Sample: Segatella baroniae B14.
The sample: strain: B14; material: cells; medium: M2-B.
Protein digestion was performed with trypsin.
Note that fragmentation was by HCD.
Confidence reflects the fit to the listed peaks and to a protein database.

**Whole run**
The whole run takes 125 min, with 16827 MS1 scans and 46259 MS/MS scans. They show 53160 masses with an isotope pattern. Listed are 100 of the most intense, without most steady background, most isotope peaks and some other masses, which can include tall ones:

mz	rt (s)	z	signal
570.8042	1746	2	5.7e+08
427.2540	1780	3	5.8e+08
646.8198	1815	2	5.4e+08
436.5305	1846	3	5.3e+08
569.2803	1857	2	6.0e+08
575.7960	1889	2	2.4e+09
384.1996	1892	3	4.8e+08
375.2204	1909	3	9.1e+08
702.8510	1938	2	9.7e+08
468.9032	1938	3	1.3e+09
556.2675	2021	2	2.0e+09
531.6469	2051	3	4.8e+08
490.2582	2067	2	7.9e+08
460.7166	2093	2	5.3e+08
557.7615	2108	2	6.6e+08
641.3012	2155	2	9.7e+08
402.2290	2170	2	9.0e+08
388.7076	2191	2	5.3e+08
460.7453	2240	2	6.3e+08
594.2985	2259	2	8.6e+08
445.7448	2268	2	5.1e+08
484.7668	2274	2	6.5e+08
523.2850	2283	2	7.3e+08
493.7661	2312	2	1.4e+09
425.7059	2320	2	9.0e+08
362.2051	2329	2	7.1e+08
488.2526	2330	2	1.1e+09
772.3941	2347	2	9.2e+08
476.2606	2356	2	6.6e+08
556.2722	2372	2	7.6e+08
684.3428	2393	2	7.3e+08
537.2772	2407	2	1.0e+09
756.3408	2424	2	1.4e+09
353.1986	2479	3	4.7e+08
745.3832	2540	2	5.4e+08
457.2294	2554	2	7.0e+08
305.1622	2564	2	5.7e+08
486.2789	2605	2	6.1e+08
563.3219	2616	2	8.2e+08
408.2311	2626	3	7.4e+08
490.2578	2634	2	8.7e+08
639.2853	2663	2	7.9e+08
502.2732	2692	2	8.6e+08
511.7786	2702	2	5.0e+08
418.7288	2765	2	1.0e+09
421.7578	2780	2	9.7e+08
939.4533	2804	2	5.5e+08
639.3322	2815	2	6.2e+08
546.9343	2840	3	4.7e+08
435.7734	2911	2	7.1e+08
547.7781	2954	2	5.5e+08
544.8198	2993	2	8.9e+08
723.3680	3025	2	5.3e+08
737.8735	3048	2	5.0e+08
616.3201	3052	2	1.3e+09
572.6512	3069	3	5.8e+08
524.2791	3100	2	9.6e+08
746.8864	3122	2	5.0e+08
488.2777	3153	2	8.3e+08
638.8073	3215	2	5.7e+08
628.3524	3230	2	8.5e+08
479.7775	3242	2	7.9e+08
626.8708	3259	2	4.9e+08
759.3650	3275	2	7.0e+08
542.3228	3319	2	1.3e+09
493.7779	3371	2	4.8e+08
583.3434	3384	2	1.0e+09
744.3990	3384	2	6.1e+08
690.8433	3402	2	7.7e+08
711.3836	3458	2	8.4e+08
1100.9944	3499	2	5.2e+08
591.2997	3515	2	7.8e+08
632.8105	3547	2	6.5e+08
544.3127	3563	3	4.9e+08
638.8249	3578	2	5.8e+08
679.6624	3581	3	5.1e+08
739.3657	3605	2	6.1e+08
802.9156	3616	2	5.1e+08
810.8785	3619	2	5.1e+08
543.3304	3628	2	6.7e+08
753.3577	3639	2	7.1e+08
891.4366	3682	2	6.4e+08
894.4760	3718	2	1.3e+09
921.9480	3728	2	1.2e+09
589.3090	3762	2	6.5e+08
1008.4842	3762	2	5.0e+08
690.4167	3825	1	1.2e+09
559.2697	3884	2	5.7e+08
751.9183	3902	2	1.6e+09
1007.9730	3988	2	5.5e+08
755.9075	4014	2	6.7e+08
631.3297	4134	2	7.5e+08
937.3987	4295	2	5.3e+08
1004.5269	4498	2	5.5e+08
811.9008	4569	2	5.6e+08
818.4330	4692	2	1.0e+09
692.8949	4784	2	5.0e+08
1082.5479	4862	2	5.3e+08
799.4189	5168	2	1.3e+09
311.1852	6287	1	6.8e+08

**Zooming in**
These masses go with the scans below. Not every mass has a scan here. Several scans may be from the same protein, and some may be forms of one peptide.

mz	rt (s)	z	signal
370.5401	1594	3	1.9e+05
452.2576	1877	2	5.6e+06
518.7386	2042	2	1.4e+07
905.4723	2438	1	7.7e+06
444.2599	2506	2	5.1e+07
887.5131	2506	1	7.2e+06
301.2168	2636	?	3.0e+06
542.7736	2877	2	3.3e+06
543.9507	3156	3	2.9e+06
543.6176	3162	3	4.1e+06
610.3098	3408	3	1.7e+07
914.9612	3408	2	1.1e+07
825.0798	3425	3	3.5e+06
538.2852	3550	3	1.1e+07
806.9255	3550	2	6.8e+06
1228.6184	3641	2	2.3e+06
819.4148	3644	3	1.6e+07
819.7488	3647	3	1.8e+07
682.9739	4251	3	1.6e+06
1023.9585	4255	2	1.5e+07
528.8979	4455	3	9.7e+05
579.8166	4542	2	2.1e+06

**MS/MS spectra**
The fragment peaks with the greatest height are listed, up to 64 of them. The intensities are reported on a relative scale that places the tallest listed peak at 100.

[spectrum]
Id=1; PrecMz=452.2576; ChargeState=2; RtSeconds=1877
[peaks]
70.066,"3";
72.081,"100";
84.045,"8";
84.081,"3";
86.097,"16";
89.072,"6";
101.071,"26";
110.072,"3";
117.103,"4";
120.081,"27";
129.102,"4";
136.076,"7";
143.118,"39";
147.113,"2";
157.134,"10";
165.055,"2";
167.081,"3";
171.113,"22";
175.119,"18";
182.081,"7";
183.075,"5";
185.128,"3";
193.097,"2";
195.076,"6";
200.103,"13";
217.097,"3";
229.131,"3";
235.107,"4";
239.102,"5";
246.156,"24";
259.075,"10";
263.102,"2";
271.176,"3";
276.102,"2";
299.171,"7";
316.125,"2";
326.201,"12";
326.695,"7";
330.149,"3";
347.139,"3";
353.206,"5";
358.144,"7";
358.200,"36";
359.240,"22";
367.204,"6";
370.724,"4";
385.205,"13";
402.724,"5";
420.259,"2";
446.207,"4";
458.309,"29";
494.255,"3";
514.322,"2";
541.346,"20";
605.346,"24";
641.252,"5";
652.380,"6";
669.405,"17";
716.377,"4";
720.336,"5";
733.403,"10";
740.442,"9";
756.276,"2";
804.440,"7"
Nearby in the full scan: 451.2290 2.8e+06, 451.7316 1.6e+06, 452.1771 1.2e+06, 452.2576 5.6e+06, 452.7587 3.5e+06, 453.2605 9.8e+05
Peak labels:
- y1 +R, 175.119
- y2 +A, 246.156
- y3 +I, 359.240
- y4 +V, 458.309
- y5 +M[+15.9949], 605.346
- y6 +Q, 733.403
- y6++, 367.204
- y7 +A, 804.440
- y7++, 402.724
- b2 +VA, 171.113
- b3 +Q, 299.171
- b4 +M[+15.9949], 446.207
- y2-NH3, 229.131
- y5-CH4SO, 541.346
- y6-CH4SO, 669.405
- y6-NH3, 716.377
- y7-CH4SO, 740.442
- y7-CH4SO++, 370.724
- a2, 143.118
- a3, 271.176
- precursor-CH4SO++, 420.259
- internal IA-CO, 157.134
- internal IA, 185.128
- internal AQ, 200.103
- internal QM[+15.9949], 276.102
- internal AQM[+15.9949], 347.139
- imm(V), 72.081
- imm(Q-NH3), 84.045
- imm(L/I), 86.097
- imm(Q), 101.071
Proposed sequence: VAQM[+15.9949]VIAR (confidence 99%)

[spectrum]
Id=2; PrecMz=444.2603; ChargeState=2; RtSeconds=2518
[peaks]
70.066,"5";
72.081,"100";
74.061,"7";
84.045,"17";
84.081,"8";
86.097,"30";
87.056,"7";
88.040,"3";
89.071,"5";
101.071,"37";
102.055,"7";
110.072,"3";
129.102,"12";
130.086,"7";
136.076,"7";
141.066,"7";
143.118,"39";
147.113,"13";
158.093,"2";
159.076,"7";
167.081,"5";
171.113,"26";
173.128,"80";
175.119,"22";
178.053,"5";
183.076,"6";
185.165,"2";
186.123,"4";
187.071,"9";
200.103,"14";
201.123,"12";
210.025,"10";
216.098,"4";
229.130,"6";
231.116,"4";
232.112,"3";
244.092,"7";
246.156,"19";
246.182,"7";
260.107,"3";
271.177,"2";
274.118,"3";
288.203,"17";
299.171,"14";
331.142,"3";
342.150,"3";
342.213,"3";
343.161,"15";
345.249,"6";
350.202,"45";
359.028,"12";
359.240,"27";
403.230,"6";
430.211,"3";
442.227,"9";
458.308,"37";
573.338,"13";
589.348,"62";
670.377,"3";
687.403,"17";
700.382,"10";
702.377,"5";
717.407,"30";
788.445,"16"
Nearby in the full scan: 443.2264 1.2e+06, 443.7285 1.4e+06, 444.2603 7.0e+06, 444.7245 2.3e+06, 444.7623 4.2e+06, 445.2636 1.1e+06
Compared with scan 1, this peptide measures about 15.99 Da lighter. Recurring here: that scan's b2, b3, y1, y2, y3 and y4. Shifted by that mass: scan 1's b4 to 430.211, y5 to 589.348, y6 to 717.407, y7 to 788.445.
Peak labels:
- y1 +R, 175.119
- y2 +A, 246.156
- y3 +I, 359.240
- y4 +V, 458.308
- y5 +M, 589.348
- y6 +Q, 717.407
- y7 +A, 788.445
- b2 +VA, 171.113
- b3 +Q, 299.171
- b4 +M, 430.211
- y1-NH3, 158.093
- y2-NH3, 229.130
- y3-NH3, 342.213
- y6-NH3, 700.382
- a2, 143.118
- a3, 271.177
- internal AQ, 200.103
- internal MV, 231.116
- internal QM-CO, 232.112
- internal QM, 260.107
- internal AQM, 331.142
- imm(V), 72.081
- imm(Q-NH3), 84.045
- imm(L/I), 86.097
- imm(Q), 101.071
Proposed sequence: VAQMVIAR (confidence 99%)

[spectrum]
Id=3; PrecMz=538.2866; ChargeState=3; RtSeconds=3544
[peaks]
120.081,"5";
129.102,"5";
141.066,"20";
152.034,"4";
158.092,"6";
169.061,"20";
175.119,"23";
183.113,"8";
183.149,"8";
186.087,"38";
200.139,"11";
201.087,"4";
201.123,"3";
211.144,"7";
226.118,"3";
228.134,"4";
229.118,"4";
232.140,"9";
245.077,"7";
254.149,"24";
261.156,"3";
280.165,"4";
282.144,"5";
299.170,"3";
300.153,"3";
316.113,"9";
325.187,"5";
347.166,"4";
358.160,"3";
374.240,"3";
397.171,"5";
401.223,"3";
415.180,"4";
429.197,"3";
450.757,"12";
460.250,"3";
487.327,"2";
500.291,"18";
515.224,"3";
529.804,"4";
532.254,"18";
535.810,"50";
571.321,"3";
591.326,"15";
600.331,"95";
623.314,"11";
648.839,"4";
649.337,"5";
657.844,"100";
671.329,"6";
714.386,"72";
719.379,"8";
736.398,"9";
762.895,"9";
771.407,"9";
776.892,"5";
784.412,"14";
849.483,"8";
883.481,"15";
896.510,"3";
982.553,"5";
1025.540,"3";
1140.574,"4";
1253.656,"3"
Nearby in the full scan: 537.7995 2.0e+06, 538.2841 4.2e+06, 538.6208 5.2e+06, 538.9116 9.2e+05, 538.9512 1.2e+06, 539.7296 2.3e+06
Peak labels:
- y1 +R, 175.119
- y4 +PME, 532.254
- y6++ +LR, 401.223
- y7++ +V, 450.757
- y8++ +V, 500.291
- y9++ +A, 535.810
- y10++ +E, 600.331
- y11++ +D, 657.844
- y12++ +L, 714.386
- y13++ +N, 771.407
- b2 +AN, 186.087
- b3 +L, 299.170
- y4-NH3, 515.224
- y5-NH3, 671.329
- y6-NH3, 784.412
- y7-NH3, 883.481
- y8-NH3, 982.553
- y10-H2O++, 591.326
- y11-H2O++, 648.839
- y11-NH3++, 649.337
- y13-NH3++, 762.895
- b2-NH3, 169.061
- b3-NH3, 282.144
- b4-NH3, 397.171
- a2, 158.092
- internal NL-CO, 200.139
- internal EA, 201.087
- internal LD-CO, 201.123
- internal NL, 228.134
- internal LD, 229.118
- internal DE, 245.077
- internal EAV, 300.153
- internal DEA, 316.113
- internal LDE, 358.160
- internal DEAV, 415.180
- internal LDEA, 429.197
Proposed sequence: ANLDEAVVLRPMER (confidence 99%)

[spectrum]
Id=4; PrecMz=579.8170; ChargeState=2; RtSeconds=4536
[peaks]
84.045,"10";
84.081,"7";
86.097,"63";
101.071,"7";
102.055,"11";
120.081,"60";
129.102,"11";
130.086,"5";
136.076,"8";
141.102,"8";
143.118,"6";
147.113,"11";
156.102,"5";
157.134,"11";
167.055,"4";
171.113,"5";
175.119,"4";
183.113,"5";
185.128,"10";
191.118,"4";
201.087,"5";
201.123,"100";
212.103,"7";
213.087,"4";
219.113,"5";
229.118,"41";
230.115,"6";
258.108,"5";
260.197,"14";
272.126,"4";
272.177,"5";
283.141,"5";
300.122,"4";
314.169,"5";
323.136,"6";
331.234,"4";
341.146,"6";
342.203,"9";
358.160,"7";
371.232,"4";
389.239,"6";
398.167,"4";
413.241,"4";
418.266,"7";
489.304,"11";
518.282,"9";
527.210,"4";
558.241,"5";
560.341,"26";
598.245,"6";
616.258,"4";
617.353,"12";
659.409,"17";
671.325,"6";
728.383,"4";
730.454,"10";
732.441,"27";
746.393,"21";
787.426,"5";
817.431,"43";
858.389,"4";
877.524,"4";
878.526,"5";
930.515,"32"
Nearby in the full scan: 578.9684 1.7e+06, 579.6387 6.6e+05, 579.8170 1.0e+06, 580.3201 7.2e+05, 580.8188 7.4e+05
Peak labels:
- y1 +K, 147.113
- y2 +L, 260.197
- y3 +E, 389.239
- y4 +E, 518.282
- y5 +V, 617.353
- y6 +E, 746.393
- y7 +A, 817.431
- y8 +L, 930.515
- b2 +DI, 229.118
- b3 +L, 342.203
- b4 +A, 413.241
- y1-H2O, 129.102
- y1-NH3, 130.086
- y3-H2O, 371.232
- y6-H2O, 728.383
- a2, 201.123
- internal LA-CO, 157.134
- internal LA, 185.128
- internal AE, 201.087
- internal LAE, 314.169
- internal EVE, 358.160
- imm(E-H2O), 84.045
- imm(K-NH3), 84.081
- imm(L/I), 86.097
- imm(E), 102.055
Proposed sequence: DILAEVEELK (confidence 99%)
Likely interfering peptide: ETQGEALEFAVAASALK (3+), giving y3 331.234, y4 418.266, y5 489.304, y6 560.341, b6 616.258, y7 659.409, b8 858.389

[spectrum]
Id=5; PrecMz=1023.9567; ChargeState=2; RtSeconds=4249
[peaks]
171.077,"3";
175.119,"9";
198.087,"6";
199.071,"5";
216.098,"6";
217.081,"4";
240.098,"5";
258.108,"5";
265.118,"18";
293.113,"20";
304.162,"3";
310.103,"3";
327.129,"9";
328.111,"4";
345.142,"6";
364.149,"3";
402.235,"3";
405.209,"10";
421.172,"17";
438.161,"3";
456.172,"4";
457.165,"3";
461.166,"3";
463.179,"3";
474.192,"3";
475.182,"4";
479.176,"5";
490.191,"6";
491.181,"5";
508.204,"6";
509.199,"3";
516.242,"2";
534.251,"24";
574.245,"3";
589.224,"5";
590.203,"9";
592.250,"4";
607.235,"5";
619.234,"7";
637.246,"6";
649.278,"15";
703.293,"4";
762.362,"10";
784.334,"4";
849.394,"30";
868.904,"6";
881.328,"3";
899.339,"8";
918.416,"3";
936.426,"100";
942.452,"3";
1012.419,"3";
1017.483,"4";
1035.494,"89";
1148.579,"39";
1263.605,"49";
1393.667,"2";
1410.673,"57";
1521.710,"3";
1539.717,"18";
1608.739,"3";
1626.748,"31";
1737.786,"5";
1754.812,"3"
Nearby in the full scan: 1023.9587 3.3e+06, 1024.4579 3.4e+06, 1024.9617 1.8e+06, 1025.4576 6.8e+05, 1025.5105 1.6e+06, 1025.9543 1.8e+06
Peak labels:
- y1 +R, 175.119
- y2 +E, 304.162
- y3 +T, 405.209
- y4 +E, 534.251
- y5 +D, 649.278
- y6 +L, 762.362
- y7 +S, 849.394
- y8 +S, 936.426
- y9 +V, 1035.494
- y10 +I, 1148.579
- y11 +D, 1263.605
- y12 +F, 1410.673
- y13 +E, 1539.717
- y14 +S, 1626.748
- y15 +Q, 1754.812
- b2 +YE, 293.113
- b3 +Q, 421.172
- b4 +S, 508.204
- b5 +E, 637.246
- b7 +FD, 899.339
- b8 +I, 1012.419
- y4-H2O, 516.242
- y8-H2O, 918.416
- y9-H2O, 1017.483
- y13-H2O, 1521.710
- y14-H2O, 1608.739
- y15-NH3, 1737.786
- y15-H2O++, 868.904
- b4-H2O, 490.191
- b4-NH3, 491.181
- b5-H2O, 619.234
- b7-H2O, 881.328
- a2, 265.118
- internal QS-H2O, 198.087
- internal SE-H2O, 199.071
- internal QS, 216.098
- internal SE, 217.081
- internal EQ-H2O, 240.098
- internal EQ, 258.108
- internal EQS-H2O, 327.129
- internal EQS, 345.142
- internal SEF, 364.149
- internal SEFD, 479.176
Proposed sequence: YEQSEFDIVSSLDETER (confidence 99%)

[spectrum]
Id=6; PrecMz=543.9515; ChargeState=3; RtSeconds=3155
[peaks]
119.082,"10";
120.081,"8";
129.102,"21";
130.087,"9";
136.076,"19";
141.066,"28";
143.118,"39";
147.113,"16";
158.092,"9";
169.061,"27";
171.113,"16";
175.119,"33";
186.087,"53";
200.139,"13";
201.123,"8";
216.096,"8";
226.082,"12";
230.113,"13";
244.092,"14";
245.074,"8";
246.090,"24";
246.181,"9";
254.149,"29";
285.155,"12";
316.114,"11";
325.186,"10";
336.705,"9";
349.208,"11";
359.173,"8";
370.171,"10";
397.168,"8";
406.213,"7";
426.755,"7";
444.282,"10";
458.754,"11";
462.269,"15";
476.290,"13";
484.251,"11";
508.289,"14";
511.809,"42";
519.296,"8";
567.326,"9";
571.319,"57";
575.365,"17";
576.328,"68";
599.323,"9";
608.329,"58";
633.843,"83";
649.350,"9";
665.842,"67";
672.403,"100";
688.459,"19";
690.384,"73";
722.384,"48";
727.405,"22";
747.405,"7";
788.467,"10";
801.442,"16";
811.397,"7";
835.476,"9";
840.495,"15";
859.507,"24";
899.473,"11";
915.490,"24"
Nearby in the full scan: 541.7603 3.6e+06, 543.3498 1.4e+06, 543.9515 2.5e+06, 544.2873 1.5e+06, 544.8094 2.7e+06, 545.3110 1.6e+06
Peak labels:
- y1 +R, 175.119
- y7++, 458.754
- y8++ +V, 508.289
- y10++ +EA, 608.329
- y11++ +D, 665.842
- y12++ +L, 722.384
- b2 +AN, 186.087
- y4-CH4SO, 484.251
- y7-NH3, 899.473
- y7-CH4SO++, 426.755
- y8-CH4SO++, 476.290
- y10-CH4SO++, 576.328
- y10-H2O++, 599.323
- y11-CH4SO++, 633.843
- y12-CH4SO++, 690.384
- b2-NH3, 169.061
- b4-NH3, 397.168
- a2, 158.092
- internal DEA, 316.114
Proposed sequence: ANLDEAVVLRPM[+15.9949]ER at M+1 (confidence 85%)

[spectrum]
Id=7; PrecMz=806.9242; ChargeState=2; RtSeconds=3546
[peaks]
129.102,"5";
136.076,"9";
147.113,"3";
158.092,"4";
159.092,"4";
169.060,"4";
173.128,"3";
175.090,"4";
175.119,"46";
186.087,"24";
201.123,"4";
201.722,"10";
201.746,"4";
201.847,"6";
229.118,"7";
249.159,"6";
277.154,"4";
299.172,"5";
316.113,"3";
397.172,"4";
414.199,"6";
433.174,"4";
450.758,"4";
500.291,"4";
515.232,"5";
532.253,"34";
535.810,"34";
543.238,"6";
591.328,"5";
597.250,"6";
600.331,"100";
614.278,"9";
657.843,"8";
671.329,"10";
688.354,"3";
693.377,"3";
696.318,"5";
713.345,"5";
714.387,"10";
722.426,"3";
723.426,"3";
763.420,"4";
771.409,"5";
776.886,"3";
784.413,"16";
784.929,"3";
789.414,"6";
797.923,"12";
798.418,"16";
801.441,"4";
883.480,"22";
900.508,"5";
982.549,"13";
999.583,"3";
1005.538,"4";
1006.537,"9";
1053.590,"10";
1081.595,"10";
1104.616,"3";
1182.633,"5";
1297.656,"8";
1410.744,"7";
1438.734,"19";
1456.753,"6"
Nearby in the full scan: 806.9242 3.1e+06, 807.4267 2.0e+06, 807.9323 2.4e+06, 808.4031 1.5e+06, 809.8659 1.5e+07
The same neutral mass as scan 3, in a different charge state and at about the same time. Recurring here: that scan's y4, y7++, y8++, y9++, y10++, y11++, y12++ and y13++.
Peak labels:
- y1 +R, 175.119
- y4 +PME, 532.253
- y5 +R, 688.354
- y6 +L, 801.441
- y7 +V, 900.508
- y7++, 450.758
- y8 +V, 999.583
- y8++, 500.291
- y9++ +A, 535.810
- y10++ +E, 600.331
- y11++ +D, 657.843
- y12++ +L, 714.387
- y13++ +N, 771.409
- b2 +AN, 186.087
- b3 +L, 299.172
- b4 +D, 414.199
- b5 +E, 543.238
- b6 +A, 614.278
- b7 +V, 713.345
- b10 +VLR, 1081.595
- b13 +PME, 1438.734
- y4-NH3, 515.232
- y5-NH3, 671.329
- y6-NH3, 784.413
- y7-NH3, 883.480
- y8-NH3, 982.549
- y9-NH3, 1053.590
- y10-NH3, 1182.633
- y10-H2O++, 591.328
- y11-NH3, 1297.656
- y12-NH3, 1410.744
- b2-NH3, 169.060
- b4-NH3, 397.172
- b6-NH3, 597.250
- b7-NH3, 696.318
- a2, 158.092
- precursor-H2O++, 797.923
- precursor-NH3++, 798.418
- internal LD-CO, 201.123
- internal LD, 229.118
- internal DEA, 316.113
Proposed sequence: ANLDEAVVLRPMER (confidence 99%)

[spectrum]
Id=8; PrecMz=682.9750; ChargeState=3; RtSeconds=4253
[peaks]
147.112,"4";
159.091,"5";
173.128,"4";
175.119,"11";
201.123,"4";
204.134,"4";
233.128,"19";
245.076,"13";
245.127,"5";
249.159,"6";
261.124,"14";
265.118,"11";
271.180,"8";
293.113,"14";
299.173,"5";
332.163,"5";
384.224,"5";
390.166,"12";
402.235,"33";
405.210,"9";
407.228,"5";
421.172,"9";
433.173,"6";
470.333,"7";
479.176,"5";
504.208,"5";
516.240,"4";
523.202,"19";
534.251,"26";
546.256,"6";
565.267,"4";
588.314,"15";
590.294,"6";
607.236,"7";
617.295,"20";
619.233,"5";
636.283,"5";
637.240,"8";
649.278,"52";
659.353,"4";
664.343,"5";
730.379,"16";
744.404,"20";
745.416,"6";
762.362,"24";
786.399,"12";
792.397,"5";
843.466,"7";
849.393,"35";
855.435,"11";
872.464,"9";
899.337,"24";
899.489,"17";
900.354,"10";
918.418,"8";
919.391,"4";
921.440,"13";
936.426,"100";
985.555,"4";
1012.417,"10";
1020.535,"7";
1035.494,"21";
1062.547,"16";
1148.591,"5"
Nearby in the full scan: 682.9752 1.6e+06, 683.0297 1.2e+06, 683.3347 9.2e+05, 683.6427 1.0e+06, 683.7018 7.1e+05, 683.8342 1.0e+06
The same neutral mass as scan 5, in a different charge state and at about the same time. Shared peaks include that scan's y1, y3, y4, y5, y6, y7, y8 and y9.
Peak labels:
- y1 +R, 175.119
- y3 +TE, 405.210
- y4 +E, 534.251
- y5 +D, 649.278
- y6 +L, 762.362
- y7 +S, 849.393
- y8 +S, 936.426
- y9 +V, 1035.494
- b2 +YE, 293.113
- b3 +Q, 421.172
- b5 +SE, 637.240
- b7 +FD, 899.337
- b8 +I, 1012.417
- y4-H2O, 516.240
- y8-H2O, 918.418
- y8-NH3, 919.391
- b5-H2O, 619.233
- a2, 265.118
- internal SL-CO, 173.128
- internal SL, 201.123
- internal DE, 245.076
- internal SEFD, 479.176
Proposed sequence: YEQSEFDIVSSLDETER (confidence 99%)

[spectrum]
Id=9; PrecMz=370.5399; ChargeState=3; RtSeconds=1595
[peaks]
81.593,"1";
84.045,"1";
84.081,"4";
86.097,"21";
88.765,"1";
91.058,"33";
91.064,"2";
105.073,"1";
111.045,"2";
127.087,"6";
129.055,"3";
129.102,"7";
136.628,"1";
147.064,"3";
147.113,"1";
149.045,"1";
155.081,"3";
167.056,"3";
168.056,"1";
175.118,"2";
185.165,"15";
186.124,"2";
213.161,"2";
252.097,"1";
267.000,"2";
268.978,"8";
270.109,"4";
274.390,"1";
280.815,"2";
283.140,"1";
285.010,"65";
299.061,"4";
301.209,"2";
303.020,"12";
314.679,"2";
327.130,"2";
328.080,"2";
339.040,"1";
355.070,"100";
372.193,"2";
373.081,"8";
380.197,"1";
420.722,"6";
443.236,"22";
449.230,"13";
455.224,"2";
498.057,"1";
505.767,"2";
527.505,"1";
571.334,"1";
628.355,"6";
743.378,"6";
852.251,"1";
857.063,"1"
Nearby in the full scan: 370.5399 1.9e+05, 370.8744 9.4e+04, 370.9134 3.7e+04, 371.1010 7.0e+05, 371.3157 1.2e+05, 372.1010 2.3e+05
Peak labels:
- y1 +R, 175.118
- y4 +PNG, 443.236
- y5 +K, 571.334
- y6 +G, 628.355
- y6++, 314.679
- y7 +D, 743.378
- y7++, 372.193
- y8++ +P, 420.722
- y8+++, 280.815
- y9++ +G, 449.230
- y10++ +I, 505.767
- b2 +VI, 213.161
- a2, 185.165
- internal GPD, 270.109
- internal GPDG, 327.130
- imm(K-NH3), 84.081
- imm(L/I), 86.097
Proposed sequence: VIGPDGKPNGR (confidence 99%)

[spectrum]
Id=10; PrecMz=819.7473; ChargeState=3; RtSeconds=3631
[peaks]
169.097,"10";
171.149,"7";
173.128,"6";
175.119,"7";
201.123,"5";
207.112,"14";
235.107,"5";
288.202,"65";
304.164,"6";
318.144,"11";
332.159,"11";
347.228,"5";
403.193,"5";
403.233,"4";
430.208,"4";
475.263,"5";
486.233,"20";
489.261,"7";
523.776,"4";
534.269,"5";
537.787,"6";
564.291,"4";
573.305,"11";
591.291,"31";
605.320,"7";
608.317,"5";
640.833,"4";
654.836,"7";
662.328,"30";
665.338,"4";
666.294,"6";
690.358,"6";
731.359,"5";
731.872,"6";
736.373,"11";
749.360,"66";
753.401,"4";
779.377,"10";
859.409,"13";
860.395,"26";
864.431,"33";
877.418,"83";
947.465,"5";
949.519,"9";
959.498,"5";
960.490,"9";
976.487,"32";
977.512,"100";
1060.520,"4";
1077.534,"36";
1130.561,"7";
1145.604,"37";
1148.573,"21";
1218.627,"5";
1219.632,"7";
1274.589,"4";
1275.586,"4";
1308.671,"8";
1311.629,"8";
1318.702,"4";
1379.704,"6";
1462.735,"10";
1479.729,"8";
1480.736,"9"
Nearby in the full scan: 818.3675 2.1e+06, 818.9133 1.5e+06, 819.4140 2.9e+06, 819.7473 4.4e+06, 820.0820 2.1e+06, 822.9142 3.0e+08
Peak labels:
- y1 +R, 175.119
- y2 +L, 288.202
- y3 +D, 403.233
- y4 +M, 534.269
- y5 +G, 591.291
- y6 +A, 662.328
- y7 +S, 749.360
- y8 +Q, 877.418
- y9 +V, 976.487
- y10 +T, 1077.534
- y11 +A, 1148.573
- y12 +Y, 1311.629
- y14 +PA, 1479.729
- b6, 608.317
- b7 +Q, 736.373
- b8 +Q, 864.431
- b9 +L, 977.512
- b9++, 489.261
- b10++ +P, 537.787
- b11 +A, 1145.604
- b11++, 573.305
- b12 +Y, 1308.671
- b12++, 654.836
- b13 +A, 1379.704
- b13++, 690.358
- y8-H2O, 859.409
- y8-NH3, 860.395
- y8-H2O++, 430.208
- y11-H2O, 1130.561
- b9-H2O, 959.498
- b9-NH3, 960.490
- b14-H2O, 1462.735
- b14-H2O++, 731.872
- a2, 171.149
- a9, 949.519
- internal PA, 169.097
- internal TV-CO, 173.128
- internal TV, 201.123
- internal AY-CO, 207.112
- internal AY, 235.107
- internal PAY, 332.159
- y14 iso1, 1480.736
Proposed sequence: VVNTGHQQLPAYATVQSAGMDLR at M+1 (confidence 99%)

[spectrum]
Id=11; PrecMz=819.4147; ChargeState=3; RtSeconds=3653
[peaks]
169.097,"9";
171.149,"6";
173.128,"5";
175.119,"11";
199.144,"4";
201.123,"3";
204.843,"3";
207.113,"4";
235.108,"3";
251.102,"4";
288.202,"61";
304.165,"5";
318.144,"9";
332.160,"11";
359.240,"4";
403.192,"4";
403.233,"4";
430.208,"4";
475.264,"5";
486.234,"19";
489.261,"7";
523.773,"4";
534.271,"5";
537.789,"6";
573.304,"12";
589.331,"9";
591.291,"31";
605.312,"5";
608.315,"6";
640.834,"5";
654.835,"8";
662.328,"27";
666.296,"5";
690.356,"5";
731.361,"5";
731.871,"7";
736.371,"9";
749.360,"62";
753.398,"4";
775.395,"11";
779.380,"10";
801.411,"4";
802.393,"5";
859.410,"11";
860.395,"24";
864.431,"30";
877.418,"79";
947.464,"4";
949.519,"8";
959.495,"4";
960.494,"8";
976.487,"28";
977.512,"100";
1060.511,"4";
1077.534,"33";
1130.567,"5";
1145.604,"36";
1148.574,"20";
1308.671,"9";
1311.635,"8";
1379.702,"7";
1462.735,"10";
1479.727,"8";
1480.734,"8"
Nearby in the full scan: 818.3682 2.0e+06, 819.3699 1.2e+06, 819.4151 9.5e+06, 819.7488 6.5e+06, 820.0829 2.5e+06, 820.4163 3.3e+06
Peak labels:
- y1 +R, 175.119
- y2 +L, 288.202
- y3 +D, 403.233
- y4 +M, 534.271
- y5 +G, 591.291
- y6 +A, 662.328
- y7 +S, 749.360
- y8 +Q, 877.418
- y9 +V, 976.487
- y10 +T, 1077.534
- y11 +A, 1148.574
- y12 +Y, 1311.635
- y14 +PA, 1479.727
- b2 +VV, 199.144
- b6, 608.315
- b7 +Q, 736.371
- b8 +Q, 864.431
- b9 +L, 977.512
- b9++, 489.261
- b10++ +P, 537.789
- b11 +A, 1145.604
- b11++, 573.304
- b12 +Y, 1308.671
- b12++, 654.835
- b13 +A, 1379.702
- b13++, 690.356
- y8-H2O, 859.410
- y8-NH3, 860.395
- y8-H2O++, 430.208
- y10-NH3, 1060.511
- y11-H2O, 1130.567
- b9-NH3, 960.494
- b14-H2O, 1462.735
- b14-H2O++, 731.871
- a2, 171.149
- a9, 949.519
- internal PA, 169.097
- internal TV-CO, 173.128
- internal TV, 201.123
- internal AY-CO, 207.113
- internal AY, 235.108
- internal PAY, 332.160
- y14 iso1, 1480.734
Proposed sequence: VVNTGHQQLPAYATVQSAGMDLR (confidence 99%)

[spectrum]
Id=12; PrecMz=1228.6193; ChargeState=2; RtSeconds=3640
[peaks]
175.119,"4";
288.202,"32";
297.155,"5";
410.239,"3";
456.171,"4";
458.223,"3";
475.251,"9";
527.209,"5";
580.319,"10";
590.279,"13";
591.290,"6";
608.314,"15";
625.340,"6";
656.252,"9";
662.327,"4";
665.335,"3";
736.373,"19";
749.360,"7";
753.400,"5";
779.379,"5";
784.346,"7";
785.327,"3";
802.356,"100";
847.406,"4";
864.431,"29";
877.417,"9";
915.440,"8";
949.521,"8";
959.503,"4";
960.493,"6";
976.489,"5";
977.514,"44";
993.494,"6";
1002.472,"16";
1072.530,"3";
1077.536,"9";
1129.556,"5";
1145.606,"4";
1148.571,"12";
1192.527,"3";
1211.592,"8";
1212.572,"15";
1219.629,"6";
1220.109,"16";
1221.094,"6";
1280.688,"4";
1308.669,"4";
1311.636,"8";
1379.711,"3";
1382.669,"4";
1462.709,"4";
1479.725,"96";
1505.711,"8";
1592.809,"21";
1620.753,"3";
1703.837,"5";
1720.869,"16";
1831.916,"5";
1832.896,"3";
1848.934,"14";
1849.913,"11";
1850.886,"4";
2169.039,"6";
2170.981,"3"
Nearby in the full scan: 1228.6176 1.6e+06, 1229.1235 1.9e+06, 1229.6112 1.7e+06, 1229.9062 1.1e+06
Same neutral mass as scan 11, in a different charge state and at about the same time. Recurring here: scan 11's y6, y7, y8, y9, y10, y11, y12 and y14.
Peak labels:
- y1 +R, 175.119
- y2 +L, 288.202
- y5 +GMD, 591.290
- y6 +A, 662.327
- y7 +S, 749.360
- y8 +Q, 877.417
- y9 +V, 976.489
- y10 +T, 1077.536
- y11 +A, 1148.571
- y12 +Y, 1311.636
- y13 +A, 1382.669
- y14 +P, 1479.725
- y15 +L, 1592.809
- y16 +Q, 1720.869
- y17 +Q, 1848.934
- y18++ +H, 993.494
- y20++ +TG, 1072.530
- y21++ +N, 1129.556
- b6, 608.314
- b7 +Q, 736.373
- b8 +Q, 864.431
- b9 +L, 977.514
- b11 +PA, 1145.606
- b12 +Y, 1308.669
- b13 +A, 1379.711
- b21, 2169.039
- y14-NH3, 1462.709
- y16-NH3, 1703.837
- b8-NH3, 847.406
- b9-H2O, 959.503
- b9-NH3, 960.493
- a6, 580.319
- a9, 949.521
- precursor-NH3++, 1220.109
- internal QLPA, 410.239
Proposed sequence: VVNTGHQQLPAYATVQSAGMDLR (confidence 99%)

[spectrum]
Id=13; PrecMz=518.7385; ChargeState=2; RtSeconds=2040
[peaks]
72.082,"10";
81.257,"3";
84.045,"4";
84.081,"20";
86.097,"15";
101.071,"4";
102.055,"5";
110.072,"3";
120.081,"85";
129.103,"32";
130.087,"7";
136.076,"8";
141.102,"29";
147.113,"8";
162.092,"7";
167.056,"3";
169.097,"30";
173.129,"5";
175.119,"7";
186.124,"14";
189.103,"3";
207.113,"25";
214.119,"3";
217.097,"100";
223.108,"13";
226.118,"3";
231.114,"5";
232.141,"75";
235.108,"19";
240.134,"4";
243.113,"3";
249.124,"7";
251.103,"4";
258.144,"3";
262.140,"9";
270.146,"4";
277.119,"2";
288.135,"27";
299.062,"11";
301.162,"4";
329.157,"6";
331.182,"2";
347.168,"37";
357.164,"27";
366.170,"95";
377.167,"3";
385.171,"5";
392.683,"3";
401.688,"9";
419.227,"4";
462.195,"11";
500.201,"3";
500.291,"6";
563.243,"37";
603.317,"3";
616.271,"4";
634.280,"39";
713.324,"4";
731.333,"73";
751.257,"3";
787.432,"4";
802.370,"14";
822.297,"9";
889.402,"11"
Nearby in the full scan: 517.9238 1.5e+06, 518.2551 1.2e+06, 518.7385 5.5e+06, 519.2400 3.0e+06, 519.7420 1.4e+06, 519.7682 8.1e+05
Peak labels: nothing assigned
Proposed sequence: no reliable match

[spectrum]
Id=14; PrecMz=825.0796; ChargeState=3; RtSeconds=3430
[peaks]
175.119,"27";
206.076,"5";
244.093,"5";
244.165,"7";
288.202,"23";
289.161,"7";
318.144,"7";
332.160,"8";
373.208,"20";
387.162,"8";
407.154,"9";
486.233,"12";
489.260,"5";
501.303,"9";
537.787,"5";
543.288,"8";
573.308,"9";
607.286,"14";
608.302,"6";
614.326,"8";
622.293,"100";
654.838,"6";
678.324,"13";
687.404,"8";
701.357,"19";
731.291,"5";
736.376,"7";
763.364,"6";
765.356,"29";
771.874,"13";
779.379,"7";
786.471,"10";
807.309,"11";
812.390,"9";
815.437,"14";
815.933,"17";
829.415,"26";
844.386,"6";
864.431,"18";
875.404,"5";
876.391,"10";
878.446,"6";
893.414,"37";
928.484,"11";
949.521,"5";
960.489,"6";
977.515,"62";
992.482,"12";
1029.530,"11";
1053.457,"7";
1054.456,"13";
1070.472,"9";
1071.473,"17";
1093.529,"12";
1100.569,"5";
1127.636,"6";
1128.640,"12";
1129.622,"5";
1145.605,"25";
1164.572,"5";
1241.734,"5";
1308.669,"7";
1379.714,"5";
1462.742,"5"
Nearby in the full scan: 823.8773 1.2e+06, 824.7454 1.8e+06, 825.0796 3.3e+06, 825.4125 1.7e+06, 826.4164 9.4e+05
Peak labels:
- y1 +R, 175.119
- y2 +L, 288.202
- y5 +GM[+15.9949]D, 607.286
- y6 +A, 678.324
- y7 +S, 765.356
- y8 +Q, 893.414
- y9 +V, 992.482
- y10 +T, 1093.529
- y11 +A, 1164.572
- b7, 736.376
- b8 +Q, 864.431
- b9 +L, 977.515
- b9++, 489.260
- b10++ +P, 537.787
- b11 +A, 1145.605
- b11++, 573.308
- b12 +Y, 1308.669
- b12++, 654.838
- b13 +A, 1379.714
- y5-CH4SO, 543.288
- y6-CH4SO, 614.326
- y7-CH4SO, 701.357
- y8-CH4SO, 829.415
- y8-H2O, 875.404
- y8-NH3, 876.391
- y9-CH4SO, 928.484
- y10-CH4SO, 1029.530
- y11-CH4SO, 1100.569
- b9-NH3, 960.489
- b14-H2O, 1462.742
- a9, 949.521
- internal PAY, 332.160
Proposed sequence: VVNTGHQQLPAYATVQSAGM[+15.9949]DLR at M+1 (confidence 99%)

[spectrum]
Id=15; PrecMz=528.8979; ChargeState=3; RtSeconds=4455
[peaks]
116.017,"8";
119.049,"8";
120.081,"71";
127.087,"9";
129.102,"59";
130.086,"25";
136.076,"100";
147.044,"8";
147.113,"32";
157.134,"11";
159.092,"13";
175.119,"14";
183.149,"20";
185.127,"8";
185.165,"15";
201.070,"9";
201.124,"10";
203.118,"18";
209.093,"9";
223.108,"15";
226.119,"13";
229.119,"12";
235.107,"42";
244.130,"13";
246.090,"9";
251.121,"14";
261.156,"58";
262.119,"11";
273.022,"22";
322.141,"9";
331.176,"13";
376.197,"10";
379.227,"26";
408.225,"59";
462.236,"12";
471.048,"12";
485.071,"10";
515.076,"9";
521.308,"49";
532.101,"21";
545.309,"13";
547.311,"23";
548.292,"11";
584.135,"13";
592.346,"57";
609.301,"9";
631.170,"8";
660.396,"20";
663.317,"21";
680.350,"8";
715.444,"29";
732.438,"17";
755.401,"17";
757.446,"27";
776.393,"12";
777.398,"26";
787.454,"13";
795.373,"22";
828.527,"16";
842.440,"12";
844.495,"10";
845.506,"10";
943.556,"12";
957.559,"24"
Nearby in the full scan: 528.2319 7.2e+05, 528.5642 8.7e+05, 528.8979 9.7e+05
Peak labels: nothing assigned
Proposed sequence: unassigned

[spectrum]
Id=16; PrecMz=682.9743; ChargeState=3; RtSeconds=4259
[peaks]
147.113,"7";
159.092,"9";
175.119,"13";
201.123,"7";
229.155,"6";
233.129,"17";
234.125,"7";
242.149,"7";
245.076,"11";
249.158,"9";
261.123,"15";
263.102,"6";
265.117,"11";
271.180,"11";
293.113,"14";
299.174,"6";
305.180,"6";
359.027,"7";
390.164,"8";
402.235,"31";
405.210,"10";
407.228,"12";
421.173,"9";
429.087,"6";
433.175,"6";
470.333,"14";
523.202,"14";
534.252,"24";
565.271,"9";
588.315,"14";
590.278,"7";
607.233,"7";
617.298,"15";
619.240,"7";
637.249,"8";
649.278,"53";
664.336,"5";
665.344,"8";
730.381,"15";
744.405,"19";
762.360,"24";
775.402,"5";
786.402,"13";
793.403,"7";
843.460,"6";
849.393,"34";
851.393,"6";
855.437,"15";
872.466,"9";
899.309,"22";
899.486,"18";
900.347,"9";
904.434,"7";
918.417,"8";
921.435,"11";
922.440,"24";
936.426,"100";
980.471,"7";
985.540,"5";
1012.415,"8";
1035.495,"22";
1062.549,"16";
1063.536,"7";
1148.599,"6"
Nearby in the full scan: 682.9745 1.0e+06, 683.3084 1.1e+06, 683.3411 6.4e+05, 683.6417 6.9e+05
The same precursor as scan 8 and at about the same time. The peaks in common include that scan's y1, y3, y4, y5, y6, y7, y8 and y9.
Peak labels:
- y1 +R, 175.119
- y3 +TE, 405.210
- y4 +E, 534.252
- y5 +D, 649.278
- y6 +L, 762.360
- y7 +S, 849.393
- y8 +S, 936.426
- y9 +V, 1035.495
- b2 +YE, 293.113
- b3 +Q, 421.173
- b5 +SE, 637.249
- y8-H2O, 918.417
- b5-H2O, 619.240
- a2, 265.117
- internal SL, 201.123
- internal DE, 245.076
- internal FD, 263.102
Proposed sequence: YEQSEFDIVSSLDETER (confidence 99%)

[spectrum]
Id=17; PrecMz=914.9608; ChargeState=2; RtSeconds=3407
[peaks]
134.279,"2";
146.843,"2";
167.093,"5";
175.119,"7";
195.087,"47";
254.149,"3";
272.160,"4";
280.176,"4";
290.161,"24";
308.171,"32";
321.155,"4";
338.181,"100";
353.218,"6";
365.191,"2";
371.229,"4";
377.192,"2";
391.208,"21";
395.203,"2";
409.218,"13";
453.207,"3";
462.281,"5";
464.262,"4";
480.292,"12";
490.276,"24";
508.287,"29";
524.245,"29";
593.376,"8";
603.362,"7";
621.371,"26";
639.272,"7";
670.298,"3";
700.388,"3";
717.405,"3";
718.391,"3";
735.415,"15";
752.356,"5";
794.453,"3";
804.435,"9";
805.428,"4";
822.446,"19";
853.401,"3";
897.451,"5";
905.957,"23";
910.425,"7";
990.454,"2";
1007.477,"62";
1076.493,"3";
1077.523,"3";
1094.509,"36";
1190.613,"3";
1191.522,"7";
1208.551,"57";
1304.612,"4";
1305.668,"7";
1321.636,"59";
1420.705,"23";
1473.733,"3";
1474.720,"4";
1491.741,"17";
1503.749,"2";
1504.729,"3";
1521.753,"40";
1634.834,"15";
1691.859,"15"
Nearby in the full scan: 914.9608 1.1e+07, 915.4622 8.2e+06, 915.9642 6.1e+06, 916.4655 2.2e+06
Peak labels:
- y1 +R, 175.119
- y2 +Y, 338.181
- y3 +D, 453.207
- y4 +A, 524.245
- y5 +D, 639.272
- y6 +I, 752.356
- y7 +T, 853.401
- y8 +G, 910.425
- y9 +P, 1007.477
- y10 +S, 1094.509
- y11 +N, 1208.551
- y12 +L, 1321.636
- y13 +V, 1420.705
- y14 +T, 1521.753
- y15 +I, 1634.834
- y16 +G, 1691.859
- b2 +HG, 195.087
- b3 +I, 308.171
- b4 +T, 409.218
- b5 +V, 508.287
- b6 +L, 621.371
- b7 +N, 735.415
- b8 +S, 822.446
- b13, 1305.668
- b15 +AD, 1491.741
- y2-NH3, 321.155
- y9-NH3, 990.454
- y10-H2O, 1076.493
- y11-NH3, 1191.522
- y12-NH3, 1304.612
- y14-H2O, 1503.749
- y14-NH3, 1504.729
- b3-H2O, 290.161
- b4-H2O, 391.208
- b5-H2O, 490.276
- b6-H2O, 603.362
- b7-H2O, 717.405
- b7-NH3, 718.391
- b8-H2O, 804.435
- b15-H2O, 1473.733
- b15-NH3, 1474.720
- a2, 167.093
- a3, 280.176
- a5, 480.292
- a6, 593.376
- a8, 794.453
- precursor-H2O++, 905.957
- internal GIT-H2O, 254.149
- internal GIT, 272.160
- internal GITV, 371.229
Proposed sequence: HGITVLNSPGTIDADYR (confidence 99%)

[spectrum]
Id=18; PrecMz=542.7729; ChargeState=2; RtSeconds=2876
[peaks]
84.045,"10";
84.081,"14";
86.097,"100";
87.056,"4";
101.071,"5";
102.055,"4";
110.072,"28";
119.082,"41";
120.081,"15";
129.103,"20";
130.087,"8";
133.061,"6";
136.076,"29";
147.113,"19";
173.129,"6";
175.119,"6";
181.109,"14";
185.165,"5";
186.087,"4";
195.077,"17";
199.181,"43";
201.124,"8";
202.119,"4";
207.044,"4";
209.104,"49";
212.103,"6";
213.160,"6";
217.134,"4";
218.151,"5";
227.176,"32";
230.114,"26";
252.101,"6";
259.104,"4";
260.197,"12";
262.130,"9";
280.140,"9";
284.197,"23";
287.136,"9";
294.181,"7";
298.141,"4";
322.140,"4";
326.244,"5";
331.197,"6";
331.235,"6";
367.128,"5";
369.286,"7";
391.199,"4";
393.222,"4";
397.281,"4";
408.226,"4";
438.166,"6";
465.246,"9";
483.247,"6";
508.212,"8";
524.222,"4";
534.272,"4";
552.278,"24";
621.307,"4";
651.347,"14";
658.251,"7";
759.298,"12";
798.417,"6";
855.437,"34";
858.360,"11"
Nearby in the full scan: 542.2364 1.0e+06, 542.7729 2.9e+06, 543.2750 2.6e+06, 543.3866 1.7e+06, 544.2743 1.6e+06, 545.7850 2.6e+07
Peak labels:
- y1 +K, 147.113
- y2 +F, 294.181
- y3 +N, 408.226
- y4 +G, 465.246
- y5 +S, 552.278
- y6 +V, 651.347
- y7 +F, 798.417
- y8 +G, 855.437
- b2 +TQ, 230.114
- b3 +G, 287.136
- y1-H2O, 129.103
- y1-NH3, 130.087
- y3-NH3, 391.199
- y5-H2O, 534.272
- y9-H2O++, 483.247
- b2-H2O, 212.103
- a2, 202.119
- internal SGN, 259.104
- imm(Q-NH3), 84.045
- imm(K-NH3), 84.081
- imm(N), 87.056
- imm(Q), 101.071
- imm(F), 120.081
Proposed sequence: TQGFVSGNFK (confidence 99%)

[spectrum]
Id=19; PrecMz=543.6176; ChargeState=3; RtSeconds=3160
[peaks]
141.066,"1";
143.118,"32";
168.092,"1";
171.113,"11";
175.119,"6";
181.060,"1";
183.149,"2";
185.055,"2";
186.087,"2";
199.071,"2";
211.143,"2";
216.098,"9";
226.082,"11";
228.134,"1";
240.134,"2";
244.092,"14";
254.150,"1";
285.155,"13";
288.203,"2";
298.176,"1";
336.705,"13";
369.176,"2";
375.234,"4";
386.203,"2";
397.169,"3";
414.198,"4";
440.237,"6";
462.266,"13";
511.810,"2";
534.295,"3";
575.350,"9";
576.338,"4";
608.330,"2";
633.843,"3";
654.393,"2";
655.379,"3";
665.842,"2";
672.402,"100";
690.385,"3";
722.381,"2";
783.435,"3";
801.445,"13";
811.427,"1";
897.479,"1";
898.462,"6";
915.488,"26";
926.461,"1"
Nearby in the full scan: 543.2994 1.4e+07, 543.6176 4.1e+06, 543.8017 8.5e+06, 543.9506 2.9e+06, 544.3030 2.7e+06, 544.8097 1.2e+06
Compared with scan 3, the neutral mass is about 15.99 Da heavier. Recurring here: that scan's b2 and y1. Moved by the same mass, divided by the ion's charge: scan 3's y10++ to 608.330, y11++ to 665.842, y12++ to 722.381.
Peak labels:
- y1 +R, 175.119
- y10++, 608.330
- y11++ +D, 665.842
- y12++ +L, 722.381
- b2 +AN, 186.087
- b4 +LD, 414.198
- y11-CH4SO++, 633.843
- y12-CH4SO++, 690.385
- b4-NH3, 397.169
- a4, 386.203
Proposed sequence: ANLDEAVVLRPM[+15.9949]ER (confidence 90%)

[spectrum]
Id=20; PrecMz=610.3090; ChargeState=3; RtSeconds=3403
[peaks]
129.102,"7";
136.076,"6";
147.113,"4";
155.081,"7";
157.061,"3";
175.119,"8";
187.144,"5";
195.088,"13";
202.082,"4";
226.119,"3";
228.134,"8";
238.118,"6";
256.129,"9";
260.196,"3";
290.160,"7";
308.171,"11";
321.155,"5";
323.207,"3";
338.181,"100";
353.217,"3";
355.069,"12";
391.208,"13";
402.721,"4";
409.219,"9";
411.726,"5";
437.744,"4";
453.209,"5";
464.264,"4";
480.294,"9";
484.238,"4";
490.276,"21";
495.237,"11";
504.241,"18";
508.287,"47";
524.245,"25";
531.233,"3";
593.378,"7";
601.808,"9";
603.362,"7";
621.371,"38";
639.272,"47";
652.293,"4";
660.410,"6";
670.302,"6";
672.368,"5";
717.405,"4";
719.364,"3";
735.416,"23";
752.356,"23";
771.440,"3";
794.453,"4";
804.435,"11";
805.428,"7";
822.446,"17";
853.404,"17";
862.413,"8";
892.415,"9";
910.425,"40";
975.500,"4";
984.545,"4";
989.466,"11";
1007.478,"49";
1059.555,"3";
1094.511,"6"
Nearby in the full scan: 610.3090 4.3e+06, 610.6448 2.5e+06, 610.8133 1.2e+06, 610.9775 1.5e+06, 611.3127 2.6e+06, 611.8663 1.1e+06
Same neutral mass as scan 17, in a different charge state and at about the same time. Shared peaks include that scan's y3, y4, y5, y6, y7, y8, y9 and y10.
Peak labels:
- y1 +R, 175.119
- y2 +Y, 338.181
- y3 +D, 453.209
- y4 +A, 524.245
- y5 +D, 639.272
- y6 +I, 752.356
- y7 +T, 853.404
- y8 +G, 910.425
- y9 +P, 1007.478
- y9++, 504.241
- y10 +S, 1094.511
- b2 +HG, 195.088
- b3 +I, 308.171
- b4 +T, 409.219
- b5 +V, 508.287
- b6 +L, 621.371
- b7 +N, 735.416
- b8 +S, 822.446
- b8++, 411.726
- y2-NH3, 321.155
- y8-H2O, 892.415
- y9-H2O, 989.466
- y9-H2O++, 495.237
- b3-H2O, 290.160
- b4-H2O, 391.208
- b5-H2O, 490.276
- b6-H2O, 603.362
- b7-H2O, 717.405
- b8-H2O, 804.435
- b8-H2O++, 402.721
- b11-H2O, 1059.555
- a5, 480.294
- a6, 593.378
- a8, 794.453
- internal PG, 155.081
- internal NS, 202.082
- internal LN, 228.134
- internal PGT-H2O, 238.118
- internal PGT, 256.129
- internal PGTID, 484.238
- imm(Y), 136.076
Proposed sequence: HGITVLNSPGTIDADYR (confidence 99%)

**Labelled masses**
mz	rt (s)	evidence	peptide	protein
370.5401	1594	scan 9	VIGPDGKPNGR	Mannonate dehydratase (D8DST8)
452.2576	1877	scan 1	VAQM[+15.9949]VIAR	dut
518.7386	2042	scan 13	unlabelled	-
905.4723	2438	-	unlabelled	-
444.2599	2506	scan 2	VAQMVIAR	dut
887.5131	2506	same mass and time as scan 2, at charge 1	VAQMVIAR	dut
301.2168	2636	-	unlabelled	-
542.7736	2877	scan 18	TQGFVSGNFK	Mannonate dehydratase (D8DST8)
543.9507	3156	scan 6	ANLDEAVVLRPM[+15.9949]ER at M+1	dut
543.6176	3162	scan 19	ANLDEAVVLRPM[+15.9949]ER	dut
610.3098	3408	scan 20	HGITVLNSPGTIDADYR	dut
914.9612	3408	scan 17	HGITVLNSPGTIDADYR	dut
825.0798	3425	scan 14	VVNTGHQQLPAYATVQSAGM[+15.9949]DLR at M+1	dut
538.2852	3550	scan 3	ANLDEAVVLRPMER	dut
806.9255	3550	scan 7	ANLDEAVVLRPMER	dut
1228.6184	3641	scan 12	VVNTGHQQLPAYATVQSAGMDLR	dut
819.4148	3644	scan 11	VVNTGHQQLPAYATVQSAGMDLR	dut
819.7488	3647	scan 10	VVNTGHQQLPAYATVQSAGMDLR at M+1	dut
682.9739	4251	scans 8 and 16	YEQSEFDIVSSLDETER	dut
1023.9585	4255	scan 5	YEQSEFDIVSSLDETER	dut
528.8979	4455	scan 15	unlabelled	-
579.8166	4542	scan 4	DILAEVEELK	Mannonate dehydratase (D8DST8)

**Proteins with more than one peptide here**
- Scans 1, 2, 3, 5, 6, 7, 8, 10, 11, 12, 14, 16, 17, 19 and 20: 5 peptides of Deoxyuridine 5'-triphosphate nucleotidohydrolase (dut, D8DU86, Segatella baroniae). These scans cover residues 6-42, 71-87 and 110-134 of its 145 residues.
- Scans 4, 9 and 18: 3 peptides of Mannonate dehydratase (PBR_1057, D8DST8, Segatella baroniae). These scans cover residues 155-175 and 194-203 of its 311 residues.